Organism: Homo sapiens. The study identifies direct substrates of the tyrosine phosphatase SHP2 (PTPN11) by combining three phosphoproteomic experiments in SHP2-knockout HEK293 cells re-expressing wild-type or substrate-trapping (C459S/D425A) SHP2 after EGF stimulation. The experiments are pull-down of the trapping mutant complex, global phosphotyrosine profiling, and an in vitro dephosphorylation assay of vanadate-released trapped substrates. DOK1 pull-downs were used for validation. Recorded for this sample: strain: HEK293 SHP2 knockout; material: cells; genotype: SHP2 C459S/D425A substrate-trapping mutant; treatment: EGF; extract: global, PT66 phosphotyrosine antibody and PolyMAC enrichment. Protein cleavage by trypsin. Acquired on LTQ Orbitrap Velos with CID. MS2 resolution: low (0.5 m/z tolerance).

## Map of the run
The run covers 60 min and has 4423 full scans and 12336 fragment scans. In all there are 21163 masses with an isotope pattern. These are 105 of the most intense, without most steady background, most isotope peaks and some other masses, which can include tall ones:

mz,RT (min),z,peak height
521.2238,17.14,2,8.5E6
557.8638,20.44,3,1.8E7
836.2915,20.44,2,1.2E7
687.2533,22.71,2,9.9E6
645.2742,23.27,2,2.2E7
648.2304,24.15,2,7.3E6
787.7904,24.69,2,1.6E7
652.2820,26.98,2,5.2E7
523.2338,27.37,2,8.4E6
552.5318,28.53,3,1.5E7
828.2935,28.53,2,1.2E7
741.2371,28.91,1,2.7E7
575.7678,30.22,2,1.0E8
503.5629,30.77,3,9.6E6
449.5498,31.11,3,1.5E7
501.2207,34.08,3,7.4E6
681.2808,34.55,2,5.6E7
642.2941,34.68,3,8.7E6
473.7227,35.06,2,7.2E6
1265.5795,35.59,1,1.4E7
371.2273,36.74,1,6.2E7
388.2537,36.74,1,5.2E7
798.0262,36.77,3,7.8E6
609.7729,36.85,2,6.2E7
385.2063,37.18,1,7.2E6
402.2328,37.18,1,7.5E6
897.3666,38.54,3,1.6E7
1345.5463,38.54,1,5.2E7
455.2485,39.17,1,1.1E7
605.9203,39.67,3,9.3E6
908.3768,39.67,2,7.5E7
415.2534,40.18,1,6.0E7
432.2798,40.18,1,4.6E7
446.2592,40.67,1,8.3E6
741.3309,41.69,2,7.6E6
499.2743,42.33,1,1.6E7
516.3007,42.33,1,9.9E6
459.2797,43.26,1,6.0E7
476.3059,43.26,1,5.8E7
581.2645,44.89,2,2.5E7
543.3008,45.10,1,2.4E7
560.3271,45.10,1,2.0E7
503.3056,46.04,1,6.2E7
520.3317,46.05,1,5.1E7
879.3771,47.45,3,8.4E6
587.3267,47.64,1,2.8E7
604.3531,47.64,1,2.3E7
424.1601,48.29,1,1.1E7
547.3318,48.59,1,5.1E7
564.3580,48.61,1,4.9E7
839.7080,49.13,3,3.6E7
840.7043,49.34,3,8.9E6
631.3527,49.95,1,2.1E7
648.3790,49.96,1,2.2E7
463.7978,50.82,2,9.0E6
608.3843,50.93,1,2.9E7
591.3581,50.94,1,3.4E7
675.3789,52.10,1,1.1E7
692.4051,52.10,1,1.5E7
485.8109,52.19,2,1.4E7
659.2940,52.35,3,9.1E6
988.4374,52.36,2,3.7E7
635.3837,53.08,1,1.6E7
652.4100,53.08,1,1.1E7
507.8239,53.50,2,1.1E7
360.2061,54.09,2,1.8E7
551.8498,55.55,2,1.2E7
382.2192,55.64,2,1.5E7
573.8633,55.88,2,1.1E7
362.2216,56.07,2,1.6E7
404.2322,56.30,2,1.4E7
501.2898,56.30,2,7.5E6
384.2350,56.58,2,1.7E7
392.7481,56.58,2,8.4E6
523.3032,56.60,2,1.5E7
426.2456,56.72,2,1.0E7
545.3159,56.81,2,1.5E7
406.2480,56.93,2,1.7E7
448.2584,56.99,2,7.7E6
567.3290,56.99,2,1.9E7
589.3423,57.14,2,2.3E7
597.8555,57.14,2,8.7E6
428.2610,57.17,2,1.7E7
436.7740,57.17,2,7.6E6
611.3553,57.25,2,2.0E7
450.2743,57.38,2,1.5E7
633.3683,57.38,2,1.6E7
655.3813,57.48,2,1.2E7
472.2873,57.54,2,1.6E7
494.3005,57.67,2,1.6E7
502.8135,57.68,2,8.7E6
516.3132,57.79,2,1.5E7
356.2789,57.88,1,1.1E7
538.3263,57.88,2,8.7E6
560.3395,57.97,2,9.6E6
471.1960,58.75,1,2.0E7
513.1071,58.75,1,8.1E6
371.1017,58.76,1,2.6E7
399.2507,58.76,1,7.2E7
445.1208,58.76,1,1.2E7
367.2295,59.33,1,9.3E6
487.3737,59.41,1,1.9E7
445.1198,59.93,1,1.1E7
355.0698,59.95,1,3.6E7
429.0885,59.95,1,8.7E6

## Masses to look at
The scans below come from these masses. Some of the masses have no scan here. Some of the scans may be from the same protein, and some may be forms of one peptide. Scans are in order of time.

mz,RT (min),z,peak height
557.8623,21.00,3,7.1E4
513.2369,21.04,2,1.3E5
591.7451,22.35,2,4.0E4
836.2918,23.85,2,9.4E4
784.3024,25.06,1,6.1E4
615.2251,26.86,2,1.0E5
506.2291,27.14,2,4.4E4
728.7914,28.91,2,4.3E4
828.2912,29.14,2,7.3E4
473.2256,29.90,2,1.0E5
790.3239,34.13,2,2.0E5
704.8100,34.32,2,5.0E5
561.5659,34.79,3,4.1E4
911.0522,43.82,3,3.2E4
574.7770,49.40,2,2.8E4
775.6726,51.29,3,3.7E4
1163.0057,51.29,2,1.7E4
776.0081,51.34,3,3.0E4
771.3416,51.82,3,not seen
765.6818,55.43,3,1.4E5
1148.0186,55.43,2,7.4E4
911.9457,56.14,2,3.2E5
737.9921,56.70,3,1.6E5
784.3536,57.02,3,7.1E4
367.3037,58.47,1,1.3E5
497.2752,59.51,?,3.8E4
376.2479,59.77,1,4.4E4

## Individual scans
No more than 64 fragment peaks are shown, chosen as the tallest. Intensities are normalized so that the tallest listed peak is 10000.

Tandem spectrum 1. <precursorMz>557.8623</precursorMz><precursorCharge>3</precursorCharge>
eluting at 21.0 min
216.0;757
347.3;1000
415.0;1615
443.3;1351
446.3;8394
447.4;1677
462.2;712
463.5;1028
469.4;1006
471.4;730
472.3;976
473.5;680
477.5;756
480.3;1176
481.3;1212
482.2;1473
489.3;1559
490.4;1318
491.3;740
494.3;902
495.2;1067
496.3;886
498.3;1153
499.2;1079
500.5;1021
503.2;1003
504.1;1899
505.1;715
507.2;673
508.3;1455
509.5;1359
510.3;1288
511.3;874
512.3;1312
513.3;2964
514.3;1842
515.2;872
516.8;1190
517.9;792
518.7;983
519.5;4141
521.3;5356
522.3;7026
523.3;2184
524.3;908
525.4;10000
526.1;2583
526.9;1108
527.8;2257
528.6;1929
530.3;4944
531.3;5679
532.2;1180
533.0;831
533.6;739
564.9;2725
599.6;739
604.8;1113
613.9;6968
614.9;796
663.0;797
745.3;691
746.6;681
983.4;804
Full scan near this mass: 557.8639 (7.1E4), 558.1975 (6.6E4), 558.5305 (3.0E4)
Assigned peaks:
mz,ion
347.3,y3 +ATR
446.3,y4 +V
746.6,y6 +GY(ph)
469.4,b4
745.3,b6 +EM(ox)
983.4,b8 +T(ph)G
613.9,b9²⁺ +Y(ph)
443.3,b8-H3PO4²⁺
564.9,b9-H3PO4²⁺
604.8,b9-H2O²⁺
525.4,p-H3PO4³⁺
447.4,y4 13C
Leading candidate: HTDDEM(ox)T(ph)GY(ph)VATR, strong
Protein: Mitogen-activated protein kinase 14 (MAPK14, Q16539)

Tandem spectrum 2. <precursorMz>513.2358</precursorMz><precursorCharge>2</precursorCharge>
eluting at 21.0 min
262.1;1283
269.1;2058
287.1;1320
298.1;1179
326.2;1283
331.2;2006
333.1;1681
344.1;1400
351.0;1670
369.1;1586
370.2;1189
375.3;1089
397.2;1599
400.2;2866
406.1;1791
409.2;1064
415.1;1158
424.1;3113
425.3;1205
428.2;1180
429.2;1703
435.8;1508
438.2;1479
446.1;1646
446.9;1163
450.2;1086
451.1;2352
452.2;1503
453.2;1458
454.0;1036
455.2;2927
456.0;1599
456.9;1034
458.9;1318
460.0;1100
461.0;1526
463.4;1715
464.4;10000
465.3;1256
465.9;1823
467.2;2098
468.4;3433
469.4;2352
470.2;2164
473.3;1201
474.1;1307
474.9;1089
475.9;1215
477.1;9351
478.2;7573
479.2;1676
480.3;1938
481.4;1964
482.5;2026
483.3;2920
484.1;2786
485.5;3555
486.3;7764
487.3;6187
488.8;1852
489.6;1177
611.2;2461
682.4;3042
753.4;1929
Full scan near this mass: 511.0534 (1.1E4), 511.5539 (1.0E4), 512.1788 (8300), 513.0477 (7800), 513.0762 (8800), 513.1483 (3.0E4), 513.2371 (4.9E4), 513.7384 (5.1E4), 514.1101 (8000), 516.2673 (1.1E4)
Assigned peaks: no ion series assigned
Leading candidate: no confident match

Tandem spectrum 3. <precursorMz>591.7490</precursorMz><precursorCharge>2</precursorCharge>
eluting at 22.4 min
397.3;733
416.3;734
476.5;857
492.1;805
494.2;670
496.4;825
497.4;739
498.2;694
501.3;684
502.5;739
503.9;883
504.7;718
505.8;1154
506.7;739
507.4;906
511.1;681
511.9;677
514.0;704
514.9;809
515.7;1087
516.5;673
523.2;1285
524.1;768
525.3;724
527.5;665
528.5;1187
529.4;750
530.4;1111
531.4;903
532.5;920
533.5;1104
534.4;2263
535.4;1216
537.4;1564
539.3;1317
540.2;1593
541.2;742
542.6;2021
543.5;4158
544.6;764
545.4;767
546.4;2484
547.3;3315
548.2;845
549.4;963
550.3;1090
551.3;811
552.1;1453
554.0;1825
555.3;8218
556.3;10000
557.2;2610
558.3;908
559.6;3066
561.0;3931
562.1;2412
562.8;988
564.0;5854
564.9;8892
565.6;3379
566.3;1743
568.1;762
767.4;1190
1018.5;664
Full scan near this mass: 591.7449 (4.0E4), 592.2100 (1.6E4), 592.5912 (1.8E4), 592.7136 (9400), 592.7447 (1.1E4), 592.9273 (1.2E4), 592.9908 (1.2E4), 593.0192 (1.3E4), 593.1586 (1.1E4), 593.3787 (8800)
Assigned peaks:
mz,ion
767.4,y5
416.3,b4
1018.5,b8-H2O
Leading candidate: RGSDY(ph)ETFK, weak
Protein: All-trans-retinol 13,14-reductase (RETSAT, Q6NUM9), if the peptide is right

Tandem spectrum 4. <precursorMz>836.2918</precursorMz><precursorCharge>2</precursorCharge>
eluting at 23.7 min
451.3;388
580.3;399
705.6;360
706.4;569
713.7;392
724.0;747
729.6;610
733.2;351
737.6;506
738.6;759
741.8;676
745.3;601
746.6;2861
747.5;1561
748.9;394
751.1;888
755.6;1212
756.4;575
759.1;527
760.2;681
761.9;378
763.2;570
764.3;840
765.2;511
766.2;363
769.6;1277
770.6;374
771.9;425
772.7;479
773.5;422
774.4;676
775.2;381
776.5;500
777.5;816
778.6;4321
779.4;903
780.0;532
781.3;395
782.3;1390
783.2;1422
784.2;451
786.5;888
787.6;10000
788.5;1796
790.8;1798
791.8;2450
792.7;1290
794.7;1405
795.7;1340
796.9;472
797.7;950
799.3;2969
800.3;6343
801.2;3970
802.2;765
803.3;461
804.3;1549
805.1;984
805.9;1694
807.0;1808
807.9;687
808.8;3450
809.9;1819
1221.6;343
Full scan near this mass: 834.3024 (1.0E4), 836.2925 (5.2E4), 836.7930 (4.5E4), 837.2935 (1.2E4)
Assigned peaks:
mz,ion
746.6,y6
745.3,b6
580.3,b5-H2O
787.6,p-H3PO4²⁺
747.5,y6 13C
Leading candidate: HTDDEM(ox)T(ph)GY(ph)VATR, weak; HT(ph)DDEM(ox)TGY(ph)VATR, very weak; HTDDEM(ox)TGY(ph)VAT(ph)R, very weak
Protein: Mitogen-activated protein kinase 14 (MAPK14, Q16539), if the peptide is right

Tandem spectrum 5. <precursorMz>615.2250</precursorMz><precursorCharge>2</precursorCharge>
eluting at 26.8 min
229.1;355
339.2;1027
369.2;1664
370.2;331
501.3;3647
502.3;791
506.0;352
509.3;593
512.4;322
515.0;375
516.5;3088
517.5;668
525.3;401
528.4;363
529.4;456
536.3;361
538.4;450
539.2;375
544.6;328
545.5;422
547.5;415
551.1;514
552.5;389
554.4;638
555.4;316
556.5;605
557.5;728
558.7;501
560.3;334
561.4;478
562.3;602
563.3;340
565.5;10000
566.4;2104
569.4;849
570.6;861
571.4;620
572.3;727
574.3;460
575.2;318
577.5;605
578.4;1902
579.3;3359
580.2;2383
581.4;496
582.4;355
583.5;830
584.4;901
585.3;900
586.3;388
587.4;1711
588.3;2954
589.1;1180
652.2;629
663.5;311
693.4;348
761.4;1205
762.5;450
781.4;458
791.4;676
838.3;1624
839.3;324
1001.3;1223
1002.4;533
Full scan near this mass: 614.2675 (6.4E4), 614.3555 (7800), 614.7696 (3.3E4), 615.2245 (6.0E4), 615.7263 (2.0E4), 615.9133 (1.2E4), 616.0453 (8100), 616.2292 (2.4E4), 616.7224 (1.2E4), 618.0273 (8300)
Assigned peaks:
mz,ion
652.2,y4
781.4,y5 +E
838.3,y6 +G
1001.3,y7 +Y
501.3,y7²⁺
229.1,b2 +ID
578.4,b5 +YGE
560.3,b5-H2O
839.3,y6 13C
1002.4,y7 13C
Leading candidate: IDYGEY(ph)M(ox)DK, strong
Protein: Single-stranded DNA-binding protein, mitochondrial (SSBP1, Q04837)

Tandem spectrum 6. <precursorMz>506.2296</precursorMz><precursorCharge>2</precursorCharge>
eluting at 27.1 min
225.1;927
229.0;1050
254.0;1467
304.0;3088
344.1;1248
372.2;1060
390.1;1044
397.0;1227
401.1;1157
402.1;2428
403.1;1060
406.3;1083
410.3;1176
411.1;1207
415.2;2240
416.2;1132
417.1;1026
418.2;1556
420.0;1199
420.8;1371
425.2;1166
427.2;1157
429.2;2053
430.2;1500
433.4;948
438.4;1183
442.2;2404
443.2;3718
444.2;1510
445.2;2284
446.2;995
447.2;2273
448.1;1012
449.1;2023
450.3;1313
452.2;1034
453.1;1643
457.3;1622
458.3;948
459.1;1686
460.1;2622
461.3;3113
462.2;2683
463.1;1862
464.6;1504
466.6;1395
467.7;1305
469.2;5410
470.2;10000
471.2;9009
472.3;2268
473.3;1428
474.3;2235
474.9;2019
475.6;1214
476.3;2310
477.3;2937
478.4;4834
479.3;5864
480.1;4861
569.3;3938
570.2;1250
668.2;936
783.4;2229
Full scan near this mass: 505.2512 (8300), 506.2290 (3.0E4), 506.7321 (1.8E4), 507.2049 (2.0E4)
Assigned peaks:
mz,ion
470.2,y3 +NT(ph)R
569.3,y4 +V
668.2,y5 +V
783.4,y6 +D
229.0,b2 +ID
344.1,b3 +D
443.2,b4 +V
372.2,y3-H3PO4
425.2,b4-H2O
444.2,b4 13C
570.2,y4 13C
Leading candidate: IDDVVNT(ph)R, very strong
Protein: T-complex protein 1 subunit delta (CCT4, P50991)

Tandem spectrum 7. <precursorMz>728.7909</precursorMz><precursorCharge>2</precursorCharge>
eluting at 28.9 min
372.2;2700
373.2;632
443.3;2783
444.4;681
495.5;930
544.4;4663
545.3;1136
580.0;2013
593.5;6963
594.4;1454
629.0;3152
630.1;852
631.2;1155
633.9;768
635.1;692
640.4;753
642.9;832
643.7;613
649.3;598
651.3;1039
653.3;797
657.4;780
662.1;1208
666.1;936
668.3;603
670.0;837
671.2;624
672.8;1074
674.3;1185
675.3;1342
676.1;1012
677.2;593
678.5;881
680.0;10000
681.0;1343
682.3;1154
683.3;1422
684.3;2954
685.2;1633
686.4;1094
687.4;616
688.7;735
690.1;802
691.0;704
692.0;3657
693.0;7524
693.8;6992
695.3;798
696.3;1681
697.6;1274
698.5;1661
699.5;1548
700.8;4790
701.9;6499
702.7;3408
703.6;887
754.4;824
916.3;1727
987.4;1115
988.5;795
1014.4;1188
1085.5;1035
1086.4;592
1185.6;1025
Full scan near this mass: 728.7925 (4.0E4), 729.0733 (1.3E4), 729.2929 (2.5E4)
Assigned peaks:
mz,ion
372.2,y4
443.3,y5 +A
657.4,y7 +DV
754.4,y8 +P
1185.6,y11 +PS(ph)S(ph)
593.5,y11²⁺
629.0,y12²⁺ +A
1014.4,b9
1085.5,b10 +A
640.4,y7-NH3
580.0,y12-H3PO4²⁺
916.3,b9-H3PO4
987.4,b10-H3PO4
680.0,p-H3PO4²⁺
373.2,y4 13C
444.4,y5 13C
988.5,b10-H3PO4 13C
1086.4,b10 13C
Leading candidate: AEAPS(ph)S(ph)PDVAPAGK, very strong
Protein: PHD and RING finger domain-containing protein 1 (PHRF1, Q9P1Y6)

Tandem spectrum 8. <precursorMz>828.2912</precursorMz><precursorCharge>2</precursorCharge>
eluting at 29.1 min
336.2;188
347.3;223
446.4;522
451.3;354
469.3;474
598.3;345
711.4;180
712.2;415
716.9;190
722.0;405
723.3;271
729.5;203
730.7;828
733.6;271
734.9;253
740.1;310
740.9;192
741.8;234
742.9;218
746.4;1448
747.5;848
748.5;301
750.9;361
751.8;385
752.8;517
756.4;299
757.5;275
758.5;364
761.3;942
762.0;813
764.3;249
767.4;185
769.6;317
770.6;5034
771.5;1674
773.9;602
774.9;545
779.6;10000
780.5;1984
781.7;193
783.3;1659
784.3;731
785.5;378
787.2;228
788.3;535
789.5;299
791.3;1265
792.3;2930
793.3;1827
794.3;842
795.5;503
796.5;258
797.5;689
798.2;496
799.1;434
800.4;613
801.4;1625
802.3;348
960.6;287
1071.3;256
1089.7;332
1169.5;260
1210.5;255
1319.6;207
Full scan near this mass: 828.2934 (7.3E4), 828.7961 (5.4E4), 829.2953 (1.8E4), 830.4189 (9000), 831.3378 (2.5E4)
Against scan 1, this peptide measures about 16.00 Da lighter. The peaks in common include that scan's b4, y3, y4 and y6.
Assigned peaks:
mz,ion
347.3,y3 +ATR
446.4,y4 +V
746.4,y6 +GY(ph)
469.3,b4
598.3,b5 +E
1210.5,b9
960.6,y8-H3PO4
1169.5,y9-H2O
1319.6,y11-H3PO4
336.2,b3-H2O
451.3,b4-H2O
779.6,p-H3PO4²⁺
747.5,y6 13C
Leading candidate: HTDDEMT(ph)GY(ph)VATR, very strong
Protein: Mitogen-activated protein kinase 14 (MAPK14, Q16539)

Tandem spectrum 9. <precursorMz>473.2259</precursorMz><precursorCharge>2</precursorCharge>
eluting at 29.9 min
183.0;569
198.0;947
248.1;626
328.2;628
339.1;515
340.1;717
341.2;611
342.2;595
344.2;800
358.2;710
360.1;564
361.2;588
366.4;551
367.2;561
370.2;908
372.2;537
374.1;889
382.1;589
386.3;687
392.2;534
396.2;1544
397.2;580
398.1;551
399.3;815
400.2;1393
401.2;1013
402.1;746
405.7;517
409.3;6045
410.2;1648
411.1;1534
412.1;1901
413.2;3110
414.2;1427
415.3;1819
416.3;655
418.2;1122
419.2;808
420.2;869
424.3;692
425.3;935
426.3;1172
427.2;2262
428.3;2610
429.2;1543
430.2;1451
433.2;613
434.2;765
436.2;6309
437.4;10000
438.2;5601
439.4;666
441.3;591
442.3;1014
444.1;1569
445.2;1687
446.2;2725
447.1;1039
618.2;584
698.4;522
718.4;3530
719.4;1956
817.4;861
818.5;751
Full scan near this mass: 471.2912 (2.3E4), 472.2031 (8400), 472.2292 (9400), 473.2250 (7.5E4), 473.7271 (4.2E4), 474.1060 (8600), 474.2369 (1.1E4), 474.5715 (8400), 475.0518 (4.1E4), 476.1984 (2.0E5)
Assigned peaks:
mz,ion
248.1,y2 +TK
361.2,y3 +L
718.4,y5 +Y(ph)N
817.4,y6 +V
409.3,y6²⁺
698.4,b6
344.2,y3-NH3
719.4,y5 13C
Leading candidate: AGVY(ph)NLTK, weak
Protein: Peroxisomal trans-2-enoyl-CoA reductase (PECR, Q9BY49), if the peptide is right

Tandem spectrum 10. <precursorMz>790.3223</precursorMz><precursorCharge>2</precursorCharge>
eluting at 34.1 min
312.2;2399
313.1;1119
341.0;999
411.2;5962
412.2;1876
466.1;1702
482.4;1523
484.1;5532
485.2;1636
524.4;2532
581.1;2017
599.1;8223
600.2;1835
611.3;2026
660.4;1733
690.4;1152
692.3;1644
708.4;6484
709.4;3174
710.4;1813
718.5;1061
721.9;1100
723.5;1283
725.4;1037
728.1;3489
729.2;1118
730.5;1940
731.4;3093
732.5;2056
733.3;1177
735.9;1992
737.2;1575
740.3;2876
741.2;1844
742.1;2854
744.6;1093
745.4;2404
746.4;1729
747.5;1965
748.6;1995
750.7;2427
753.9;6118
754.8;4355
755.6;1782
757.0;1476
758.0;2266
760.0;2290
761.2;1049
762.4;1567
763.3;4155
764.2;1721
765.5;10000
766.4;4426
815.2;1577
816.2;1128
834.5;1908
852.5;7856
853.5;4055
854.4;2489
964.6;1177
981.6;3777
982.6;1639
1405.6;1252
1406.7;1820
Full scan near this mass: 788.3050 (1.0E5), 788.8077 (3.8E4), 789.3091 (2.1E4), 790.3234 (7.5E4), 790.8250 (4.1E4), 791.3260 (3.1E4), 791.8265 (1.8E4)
Assigned peaks:
mz,ion
312.2,y2 +HR
411.2,y3 +V
524.4,y4 +I
611.3,y5 +S
708.4,y6 +P
765.5,y7 +G
852.5,y8 +S
981.6,y9 +E
484.1,b3 +(pyro)-QEY(ph)
599.1,b4 +D
728.1,b5 +E
815.2,b6 +S
1405.6,b12
834.5,y8-H2O
964.6,y9-NH3
466.1,b3-H2O
581.1,b4-H2O
412.2,y3 13C
485.2,b3 13C
600.2,b4 13C
709.4,y6 13C
729.2,b5 13C
766.4,y7 13C
853.5,y8 13C
982.6,y9 13C
Leading candidate: (pyro)-QEY(ph)DESGPSIVHR, very strong
Protein: Actin, cytoplasmic 2 (ACTG1, P63261) (or a close relative)

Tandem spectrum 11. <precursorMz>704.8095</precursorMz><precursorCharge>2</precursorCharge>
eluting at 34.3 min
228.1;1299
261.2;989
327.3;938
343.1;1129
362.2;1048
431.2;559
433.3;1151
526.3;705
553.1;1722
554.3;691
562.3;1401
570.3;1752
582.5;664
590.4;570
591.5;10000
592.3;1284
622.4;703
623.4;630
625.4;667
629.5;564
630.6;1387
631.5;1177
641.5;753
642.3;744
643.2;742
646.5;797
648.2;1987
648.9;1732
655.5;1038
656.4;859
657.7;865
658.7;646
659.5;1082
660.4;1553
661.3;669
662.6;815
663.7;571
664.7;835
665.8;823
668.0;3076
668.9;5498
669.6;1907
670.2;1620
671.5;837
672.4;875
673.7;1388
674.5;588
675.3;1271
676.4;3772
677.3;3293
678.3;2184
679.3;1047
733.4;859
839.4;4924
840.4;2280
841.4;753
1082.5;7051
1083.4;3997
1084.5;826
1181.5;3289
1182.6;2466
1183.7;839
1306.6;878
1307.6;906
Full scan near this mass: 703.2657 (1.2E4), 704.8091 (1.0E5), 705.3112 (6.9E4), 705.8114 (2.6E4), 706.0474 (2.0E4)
Assigned peaks:
mz,ion
261.2,y3 +GGK
362.2,y4 +T
433.3,y5 +A
562.3,y6 +E
676.4,y7 +N
839.4,y8 +Y
1082.5,y9 +Y(ph)
1181.5,y10 +V
591.5,y10²⁺
648.2,y11²⁺ +N
228.1,b2 +IN
327.3,b3 +V
570.3,b4 +Y(ph)
733.4,b5 +Y
582.5,y10-H2O²⁺
840.4,y8 13C
1083.4,y9 13C
1182.6,y10 13C
Leading candidate: INVY(ph)YNEATGGK, very strong
Protein: Tubulin beta-4B chain (TUBB4B, P68371)

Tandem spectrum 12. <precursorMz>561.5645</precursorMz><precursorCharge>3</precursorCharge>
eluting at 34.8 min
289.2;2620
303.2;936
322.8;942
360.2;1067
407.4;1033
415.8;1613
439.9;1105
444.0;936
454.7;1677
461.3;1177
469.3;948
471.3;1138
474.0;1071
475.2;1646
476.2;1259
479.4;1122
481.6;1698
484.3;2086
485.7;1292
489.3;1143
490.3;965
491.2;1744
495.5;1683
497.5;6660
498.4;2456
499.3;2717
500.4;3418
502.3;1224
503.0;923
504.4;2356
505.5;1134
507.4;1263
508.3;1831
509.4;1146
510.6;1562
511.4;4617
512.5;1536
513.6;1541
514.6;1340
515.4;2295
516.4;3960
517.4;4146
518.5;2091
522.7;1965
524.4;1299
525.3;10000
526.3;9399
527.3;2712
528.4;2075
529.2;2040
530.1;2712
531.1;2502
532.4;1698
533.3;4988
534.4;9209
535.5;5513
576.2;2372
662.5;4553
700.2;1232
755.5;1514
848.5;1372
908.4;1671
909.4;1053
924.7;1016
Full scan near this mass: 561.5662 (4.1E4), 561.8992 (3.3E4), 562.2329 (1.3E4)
Assigned peaks:
mz,ion
303.2,y2 +QR
533.3,y4 +DD
662.5,y5 +E
700.2,y11²⁺
908.4,b7
454.7,b7²⁺
576.2,b9²⁺ +LE
515.4,y4-H2O
511.4,b4 or b8²⁺
909.4,b7 13C
Leading candidate: FHPEPY(ph)GLEDDQR, strong
Protein: Catenin delta-1 (CTNND1, O60716)

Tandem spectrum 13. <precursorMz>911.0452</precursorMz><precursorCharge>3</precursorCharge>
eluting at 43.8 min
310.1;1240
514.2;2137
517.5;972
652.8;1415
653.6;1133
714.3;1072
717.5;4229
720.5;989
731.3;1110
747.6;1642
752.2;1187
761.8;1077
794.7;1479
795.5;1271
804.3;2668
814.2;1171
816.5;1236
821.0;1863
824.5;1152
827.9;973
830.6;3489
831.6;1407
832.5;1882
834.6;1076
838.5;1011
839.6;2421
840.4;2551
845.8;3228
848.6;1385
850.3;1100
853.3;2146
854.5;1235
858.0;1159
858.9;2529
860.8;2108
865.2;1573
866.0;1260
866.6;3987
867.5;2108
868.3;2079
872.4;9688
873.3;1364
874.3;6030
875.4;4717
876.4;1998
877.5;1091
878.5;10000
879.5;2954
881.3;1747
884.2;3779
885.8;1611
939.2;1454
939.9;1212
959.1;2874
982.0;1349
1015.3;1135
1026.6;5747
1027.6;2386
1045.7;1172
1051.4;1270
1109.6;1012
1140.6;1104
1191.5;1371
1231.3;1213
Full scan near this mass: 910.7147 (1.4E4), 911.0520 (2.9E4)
Assigned peaks: no ion series assigned
Leading candidate: no peptide assigned

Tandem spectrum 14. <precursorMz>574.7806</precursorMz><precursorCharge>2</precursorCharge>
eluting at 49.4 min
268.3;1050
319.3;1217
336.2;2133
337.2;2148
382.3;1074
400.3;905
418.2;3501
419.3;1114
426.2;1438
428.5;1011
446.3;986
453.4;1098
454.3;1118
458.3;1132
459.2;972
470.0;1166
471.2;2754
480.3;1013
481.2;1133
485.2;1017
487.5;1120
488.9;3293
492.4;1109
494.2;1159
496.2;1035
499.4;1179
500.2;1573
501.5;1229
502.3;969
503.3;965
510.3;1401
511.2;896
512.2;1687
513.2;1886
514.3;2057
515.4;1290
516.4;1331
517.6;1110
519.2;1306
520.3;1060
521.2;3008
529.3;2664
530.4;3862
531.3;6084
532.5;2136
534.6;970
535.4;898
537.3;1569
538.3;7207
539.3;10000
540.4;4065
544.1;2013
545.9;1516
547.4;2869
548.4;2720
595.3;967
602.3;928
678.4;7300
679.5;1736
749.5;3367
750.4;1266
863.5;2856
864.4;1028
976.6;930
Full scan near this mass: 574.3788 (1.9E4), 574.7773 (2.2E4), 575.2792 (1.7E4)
Assigned peaks:
mz,ion
418.2,y2 +Y(ph)R
531.3,y3 +L
678.4,y4 +F
749.5,y5 +A
863.5,y6 +N
976.6,y7 +L
488.9,y7²⁺
539.3,y8²⁺ +T
400.3,b4
471.2,b5 +A
513.2,y3-H2O
268.3,b3-H2O
382.3,b4-H2O
453.4,b5-H2O
454.3,b5-NH3
419.3,y2 13C
679.5,y4 13C
750.4,y5 13C
864.4,y6 13C
Leading candidate: ATLNAFLY(ph)R, very strong
Protein: ATPase family AAA domain-containing protein 3A (ATAD3A, Q9NVI7) (or a close relative)

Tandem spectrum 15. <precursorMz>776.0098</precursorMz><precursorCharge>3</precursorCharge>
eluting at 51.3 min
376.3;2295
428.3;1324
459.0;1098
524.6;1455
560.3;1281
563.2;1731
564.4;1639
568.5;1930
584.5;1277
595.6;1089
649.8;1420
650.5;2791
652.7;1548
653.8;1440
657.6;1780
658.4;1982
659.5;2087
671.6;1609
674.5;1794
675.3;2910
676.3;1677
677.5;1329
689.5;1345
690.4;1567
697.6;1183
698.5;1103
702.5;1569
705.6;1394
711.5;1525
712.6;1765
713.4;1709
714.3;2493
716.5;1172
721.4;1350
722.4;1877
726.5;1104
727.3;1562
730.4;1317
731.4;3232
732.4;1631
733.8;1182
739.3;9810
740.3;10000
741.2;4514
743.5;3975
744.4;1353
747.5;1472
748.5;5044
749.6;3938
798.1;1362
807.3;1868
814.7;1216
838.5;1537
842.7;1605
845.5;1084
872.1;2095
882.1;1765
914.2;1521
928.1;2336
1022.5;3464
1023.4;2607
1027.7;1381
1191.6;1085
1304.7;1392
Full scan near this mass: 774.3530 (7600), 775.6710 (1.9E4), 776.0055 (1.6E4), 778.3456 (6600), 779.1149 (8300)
Assigned peaks:
mz,ion
563.2,y5
650.5,y6 +S
1022.5,y8 +Y(ph)E
568.5,y9²⁺ +L
649.8,y10²⁺ +Y
807.3,y13²⁺ +QAD
928.1,y15²⁺ +LE
584.5,b5
1027.7,b9
652.7,b11²⁺ +YL
838.5,b13²⁺ +Y(ph)E
882.1,b14²⁺ +S
1023.4,y8 13C
Leading candidate: VEEILEQADYLY(ph)ESGETEK selected as M+1, very weak; VEEILEQADYLYES(ph)GETEK selected as M+1, very weak; VEEILEQ(deam)ADYLY(ph)ESGETEK, very weak
Protein: Regulator of microtubule dynamics protein 1 (RMDN1, Q96DB5), if the peptide is right

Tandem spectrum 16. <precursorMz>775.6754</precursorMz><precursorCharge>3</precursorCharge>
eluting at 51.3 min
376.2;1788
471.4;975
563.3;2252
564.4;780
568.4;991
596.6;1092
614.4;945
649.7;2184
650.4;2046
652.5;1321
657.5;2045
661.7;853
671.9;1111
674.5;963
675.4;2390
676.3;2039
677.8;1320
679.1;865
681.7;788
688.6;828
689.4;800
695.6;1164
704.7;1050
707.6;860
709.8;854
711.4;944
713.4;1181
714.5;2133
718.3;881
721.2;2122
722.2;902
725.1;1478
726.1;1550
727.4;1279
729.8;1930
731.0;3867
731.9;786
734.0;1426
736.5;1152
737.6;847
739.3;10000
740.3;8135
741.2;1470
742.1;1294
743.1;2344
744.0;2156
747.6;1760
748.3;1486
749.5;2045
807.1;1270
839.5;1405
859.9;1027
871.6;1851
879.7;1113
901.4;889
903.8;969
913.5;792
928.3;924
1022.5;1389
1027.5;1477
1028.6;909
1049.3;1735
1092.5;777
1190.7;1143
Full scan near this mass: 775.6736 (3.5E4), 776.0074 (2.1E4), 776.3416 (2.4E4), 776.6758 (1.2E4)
Assigned peaks:
mz,ion
563.3,y5
650.4,y6 +S
1022.5,y8 +Y(ph)E
568.4,y9²⁺ +L
707.6,y11²⁺ +DY
743.1,y12²⁺ +A
807.1,y13²⁺ +Q
871.6,y14²⁺ +E
928.3,y15²⁺ +L
1049.3,y17²⁺ +EI
471.4,b4
713.4,b6 +LE
1027.5,b9 +QAD
1190.7,b10 +Y
652.5,b11²⁺ +L
564.4,y5 13C
1028.6,b9 13C
Leading candidate: VEEILEQADYLY(ph)ESGETEK, strong
Protein: Regulator of microtubule dynamics protein 1 (RMDN1, Q96DB5)

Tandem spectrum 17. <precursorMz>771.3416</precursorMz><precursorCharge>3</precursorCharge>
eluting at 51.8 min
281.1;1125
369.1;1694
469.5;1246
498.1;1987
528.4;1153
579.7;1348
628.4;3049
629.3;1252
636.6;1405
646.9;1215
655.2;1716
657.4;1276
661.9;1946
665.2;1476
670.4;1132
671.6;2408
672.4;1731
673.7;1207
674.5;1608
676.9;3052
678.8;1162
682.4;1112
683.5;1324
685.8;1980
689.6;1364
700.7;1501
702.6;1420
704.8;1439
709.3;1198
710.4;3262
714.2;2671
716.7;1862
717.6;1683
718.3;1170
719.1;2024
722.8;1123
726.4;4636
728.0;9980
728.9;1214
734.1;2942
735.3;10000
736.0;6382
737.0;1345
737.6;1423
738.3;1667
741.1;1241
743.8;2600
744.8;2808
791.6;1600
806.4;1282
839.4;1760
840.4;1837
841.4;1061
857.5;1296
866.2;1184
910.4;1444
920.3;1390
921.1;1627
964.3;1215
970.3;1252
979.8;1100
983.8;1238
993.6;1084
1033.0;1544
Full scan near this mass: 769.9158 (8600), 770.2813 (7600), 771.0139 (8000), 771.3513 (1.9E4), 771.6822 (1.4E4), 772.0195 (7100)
Assigned peaks: no ion series assigned
Leading candidate: unidentified

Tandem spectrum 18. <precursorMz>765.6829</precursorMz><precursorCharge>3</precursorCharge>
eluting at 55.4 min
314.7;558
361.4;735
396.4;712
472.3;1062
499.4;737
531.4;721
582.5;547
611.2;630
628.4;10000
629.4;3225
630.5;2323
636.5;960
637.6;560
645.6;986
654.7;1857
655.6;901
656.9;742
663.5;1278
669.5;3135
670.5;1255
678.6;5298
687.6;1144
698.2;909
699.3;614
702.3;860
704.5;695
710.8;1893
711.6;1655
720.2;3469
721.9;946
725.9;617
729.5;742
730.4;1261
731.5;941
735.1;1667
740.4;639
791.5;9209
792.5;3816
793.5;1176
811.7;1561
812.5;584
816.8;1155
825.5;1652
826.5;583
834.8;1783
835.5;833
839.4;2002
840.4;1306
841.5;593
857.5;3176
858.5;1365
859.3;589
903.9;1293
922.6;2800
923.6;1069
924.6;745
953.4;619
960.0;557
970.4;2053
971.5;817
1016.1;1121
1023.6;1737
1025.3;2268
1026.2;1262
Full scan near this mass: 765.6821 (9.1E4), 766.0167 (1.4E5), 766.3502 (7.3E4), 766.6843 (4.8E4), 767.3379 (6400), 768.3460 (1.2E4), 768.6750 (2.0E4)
Assigned peaks:
mz,ion
361.4,y3 +ADR
531.4,y5 +GI
628.4,y6 +P
314.7,y6²⁺
791.5,y7 +Y
396.4,y7²⁺
922.6,y8 +M
1023.6,y9 +T
663.5,y13²⁺
720.2,y14²⁺ +L
472.3,b3 +DLY(ph)
857.5,b7
970.4,b8 +L
687.6,b13²⁺
834.8,b15²⁺ +MY
582.5,y11-H2O²⁺
740.4,b6-H2O
839.4,b7-H2O
953.4,b8-NH3
678.6,b13-H2O²⁺
825.5,b15-H2O²⁺
629.4,y6 13C
792.5,y7 13C
858.5,b7 13C
923.6,y8 13C
971.5,b8 13C
Leading candidate: DLY(ph)ANTVLSGGTTMYPGIADR, very strong
Protein: Actin, cytoplasmic 2 (ACTG1, P63261) (or a close relative)

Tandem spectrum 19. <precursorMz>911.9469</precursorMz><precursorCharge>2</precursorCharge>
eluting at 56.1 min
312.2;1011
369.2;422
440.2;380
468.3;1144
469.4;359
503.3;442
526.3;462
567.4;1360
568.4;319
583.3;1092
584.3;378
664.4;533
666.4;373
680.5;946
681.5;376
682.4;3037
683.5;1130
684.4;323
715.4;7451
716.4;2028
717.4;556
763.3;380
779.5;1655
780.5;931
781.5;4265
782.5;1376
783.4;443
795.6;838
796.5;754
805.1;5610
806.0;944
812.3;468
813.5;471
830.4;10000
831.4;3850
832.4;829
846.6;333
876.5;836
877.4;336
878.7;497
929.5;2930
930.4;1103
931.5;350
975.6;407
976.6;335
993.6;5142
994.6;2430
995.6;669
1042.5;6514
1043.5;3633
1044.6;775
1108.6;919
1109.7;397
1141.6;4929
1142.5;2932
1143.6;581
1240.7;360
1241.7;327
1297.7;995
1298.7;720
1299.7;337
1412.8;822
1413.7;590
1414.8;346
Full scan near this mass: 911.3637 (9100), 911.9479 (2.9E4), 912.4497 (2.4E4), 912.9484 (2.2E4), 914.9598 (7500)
Assigned peaks:
mz,ion
503.3,y3 +Y(ph)LK
715.4,y5 +PD
830.4,y6 +D
929.5,y7 +V
1042.5,y8 +L
1141.6,y9 +V
1240.7,y10 +V
1297.7,y11 +G
1412.8,y12 +D
805.1,y14²⁺ +PV
312.2,b3 +VDP
526.3,b5 +VD
583.3,b6 +G
682.4,b7 +V
781.5,b8 +V
993.6,b10 +LV
1108.6,b11 +D
812.3,y6-H2O
664.4,b7-H2O
876.5,b9-H2O
975.6,b10-H2O
584.3,b6 13C
683.5,b7 13C
716.4,y5 13C
782.5,b8 13C
831.4,y6 13C
877.4,b9-H2O 13C
930.4,y7 13C
994.6,b10 13C
1043.5,y8 13C
1109.7,b11 13C
1142.5,y9 13C
1241.7,y10 13C
1298.7,y11 13C
1413.7,y12 13C
Leading candidate: VDPVDGVVLVDPDY(ph)LK, very strong
Protein: Beta-arrestin-2 (ARRB2, P32121)

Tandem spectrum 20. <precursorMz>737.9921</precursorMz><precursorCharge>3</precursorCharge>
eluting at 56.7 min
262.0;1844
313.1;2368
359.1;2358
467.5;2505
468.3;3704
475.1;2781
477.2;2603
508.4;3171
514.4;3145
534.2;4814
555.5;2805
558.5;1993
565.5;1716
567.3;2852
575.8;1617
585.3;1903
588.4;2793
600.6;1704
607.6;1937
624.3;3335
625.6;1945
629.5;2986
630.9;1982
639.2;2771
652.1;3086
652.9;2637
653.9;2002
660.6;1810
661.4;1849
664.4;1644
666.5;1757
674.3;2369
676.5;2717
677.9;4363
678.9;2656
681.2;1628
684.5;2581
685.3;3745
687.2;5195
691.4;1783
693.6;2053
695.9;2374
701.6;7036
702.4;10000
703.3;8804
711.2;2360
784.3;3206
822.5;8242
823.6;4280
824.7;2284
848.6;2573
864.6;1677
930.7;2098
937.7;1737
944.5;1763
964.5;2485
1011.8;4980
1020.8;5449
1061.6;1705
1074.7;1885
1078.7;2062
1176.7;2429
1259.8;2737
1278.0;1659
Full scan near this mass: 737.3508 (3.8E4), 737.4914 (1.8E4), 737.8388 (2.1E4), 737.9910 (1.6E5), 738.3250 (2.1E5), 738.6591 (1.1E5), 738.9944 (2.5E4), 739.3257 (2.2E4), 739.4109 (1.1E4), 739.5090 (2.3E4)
Assigned peaks:
mz,ion
477.2,y3 +SY(ph)K
822.5,y6 +SEE
468.3,y7²⁺ +L
1020.8,y17²⁺
475.1,b9²⁺
1061.6,b10 +L
1176.7,b11 +D
639.2,b12²⁺ +T
695.9,b13²⁺ +L
823.6,y6 13C
Leading candidate: TAFDEAIAELDTLSEESY(ph)K, moderate; TAFDEAIAELDTLSEES(ph)YK, very weak; TAFDEAIAELDTLS(ph)EESYK, very weak
Protein: 14-3-3 protein zeta/delta (YWHAZ, P63104)

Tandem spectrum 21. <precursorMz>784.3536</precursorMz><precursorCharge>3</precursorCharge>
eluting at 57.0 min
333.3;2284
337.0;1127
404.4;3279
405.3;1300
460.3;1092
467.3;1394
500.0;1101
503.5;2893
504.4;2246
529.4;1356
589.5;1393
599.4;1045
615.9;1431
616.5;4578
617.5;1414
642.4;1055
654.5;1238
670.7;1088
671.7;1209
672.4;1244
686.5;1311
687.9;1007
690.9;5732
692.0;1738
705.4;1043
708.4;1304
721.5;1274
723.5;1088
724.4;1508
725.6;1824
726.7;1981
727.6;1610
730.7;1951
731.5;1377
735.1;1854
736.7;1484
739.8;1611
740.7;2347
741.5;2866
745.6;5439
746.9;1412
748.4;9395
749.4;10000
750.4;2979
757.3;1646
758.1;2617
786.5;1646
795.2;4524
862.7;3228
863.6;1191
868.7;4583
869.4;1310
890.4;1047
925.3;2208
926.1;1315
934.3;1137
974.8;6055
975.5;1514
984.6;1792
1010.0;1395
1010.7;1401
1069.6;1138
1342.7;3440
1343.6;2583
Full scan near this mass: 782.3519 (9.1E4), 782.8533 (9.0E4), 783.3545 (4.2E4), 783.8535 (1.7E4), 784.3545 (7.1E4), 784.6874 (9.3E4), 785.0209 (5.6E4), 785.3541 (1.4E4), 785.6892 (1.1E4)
Assigned peaks:
mz,ion
333.3,y3 +GEK
404.4,y4 +A
503.5,y5 +V
616.5,y6 +I
862.7,y8 +VF
984.6,b10
1342.7,b12 +Y(ph)D
745.6,b13²⁺ +F
795.2,b14²⁺ +V
868.7,b15²⁺ +F
925.3,b16²⁺ +I
974.8,b17²⁺ +V
1010.0,b18²⁺ +A
599.4,y6-NH3 or a7
617.5,y6 13C
863.6,y8 13C
1343.6,b12 13C
Leading candidate: QGPGAESEDLY(ph)DFVFIVAGEK, strong; QGPGAES(ph)EDLYDFVFIVAGEK, very weak
Protein: Leucine-rich repeat-containing protein 41 (LRRC41, Q15345)

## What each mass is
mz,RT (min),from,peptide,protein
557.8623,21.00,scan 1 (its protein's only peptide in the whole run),HTDDEM(ox)T(ph)GY(ph)VATR,MAPK14 (rests on one peptide)
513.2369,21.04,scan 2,unknown,-
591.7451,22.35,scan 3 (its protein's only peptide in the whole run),RGSDY(ph)ETFK (only a guess),"RETSAT, if the peptide is right (rests on one peptide)"
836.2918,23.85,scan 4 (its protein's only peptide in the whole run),HTDDEM(ox)T(ph)GY(ph)VATR (only a guess),"MAPK14, if the peptide is right (rests on one peptide)"
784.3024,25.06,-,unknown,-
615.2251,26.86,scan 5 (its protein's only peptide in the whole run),IDYGEY(ph)M(ox)DK,SSBP1 (rests on one peptide)
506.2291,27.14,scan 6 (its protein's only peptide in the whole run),IDDVVNT(ph)R,CCT4 (rests on one peptide)
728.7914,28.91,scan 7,AEAPS(ph)S(ph)PDVAPAGK,PHRF1
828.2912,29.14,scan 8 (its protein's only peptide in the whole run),HTDDEMT(ph)GY(ph)VATR,MAPK14 (rests on one peptide)
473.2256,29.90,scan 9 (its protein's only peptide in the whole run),AGVY(ph)NLTK (only a guess),"PECR, if the peptide is right (rests on one peptide)"
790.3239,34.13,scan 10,(pyro)-QEY(ph)DESGPSIVHR,ACTG1 (or a close relative)
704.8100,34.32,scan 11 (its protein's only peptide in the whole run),INVY(ph)YNEATGGK,TUBB4B (rests on one peptide)
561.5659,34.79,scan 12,FHPEPY(ph)GLEDDQR,CTNND1
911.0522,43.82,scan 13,unknown,-
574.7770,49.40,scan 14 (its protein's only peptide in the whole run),ATLNAFLY(ph)R,ATAD3A (or a close relative) (rests on one peptide)
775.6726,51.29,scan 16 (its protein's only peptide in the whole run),VEEILEQADYLY(ph)ESGETEK,RMDN1 (rests on one peptide)
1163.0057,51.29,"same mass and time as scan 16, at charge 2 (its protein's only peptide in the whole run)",VEEILEQADYLY(ph)ESGETEK,RMDN1 (rests on one peptide)
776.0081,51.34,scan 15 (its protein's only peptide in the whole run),VEEILEQADYLY(ph)ESGETEK selected as M+1 (only a guess),"RMDN1, if the peptide is right (rests on one peptide)"
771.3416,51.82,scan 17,unknown,-
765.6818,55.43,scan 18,DLY(ph)ANTVLSGGTTMYPGIADR,ACTG1 (or a close relative)
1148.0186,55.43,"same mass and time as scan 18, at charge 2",DLY(ph)ANTVLSGGTTMYPGIADR,ACTG1 (or a close relative)
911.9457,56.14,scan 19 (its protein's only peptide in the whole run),VDPVDGVVLVDPDY(ph)LK,ARRB2 (rests on one peptide)
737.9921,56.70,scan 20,TAFDEAIAELDTLSEESY(ph)K (site uncertain),YWHAZ
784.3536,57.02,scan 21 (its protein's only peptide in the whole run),QGPGAESEDLY(ph)DFVFIVAGEK (site uncertain),LRRC41 (rests on one peptide)
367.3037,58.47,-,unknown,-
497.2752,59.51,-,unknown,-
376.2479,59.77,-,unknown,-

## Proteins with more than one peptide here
- Scans 10 and 18: 2 peptides of Actin, cytoplasmic 2 (ACTG1, P63261). These scans cover residues 292-312 and 360-372 of its 375 residues. Each could also come from a close relative.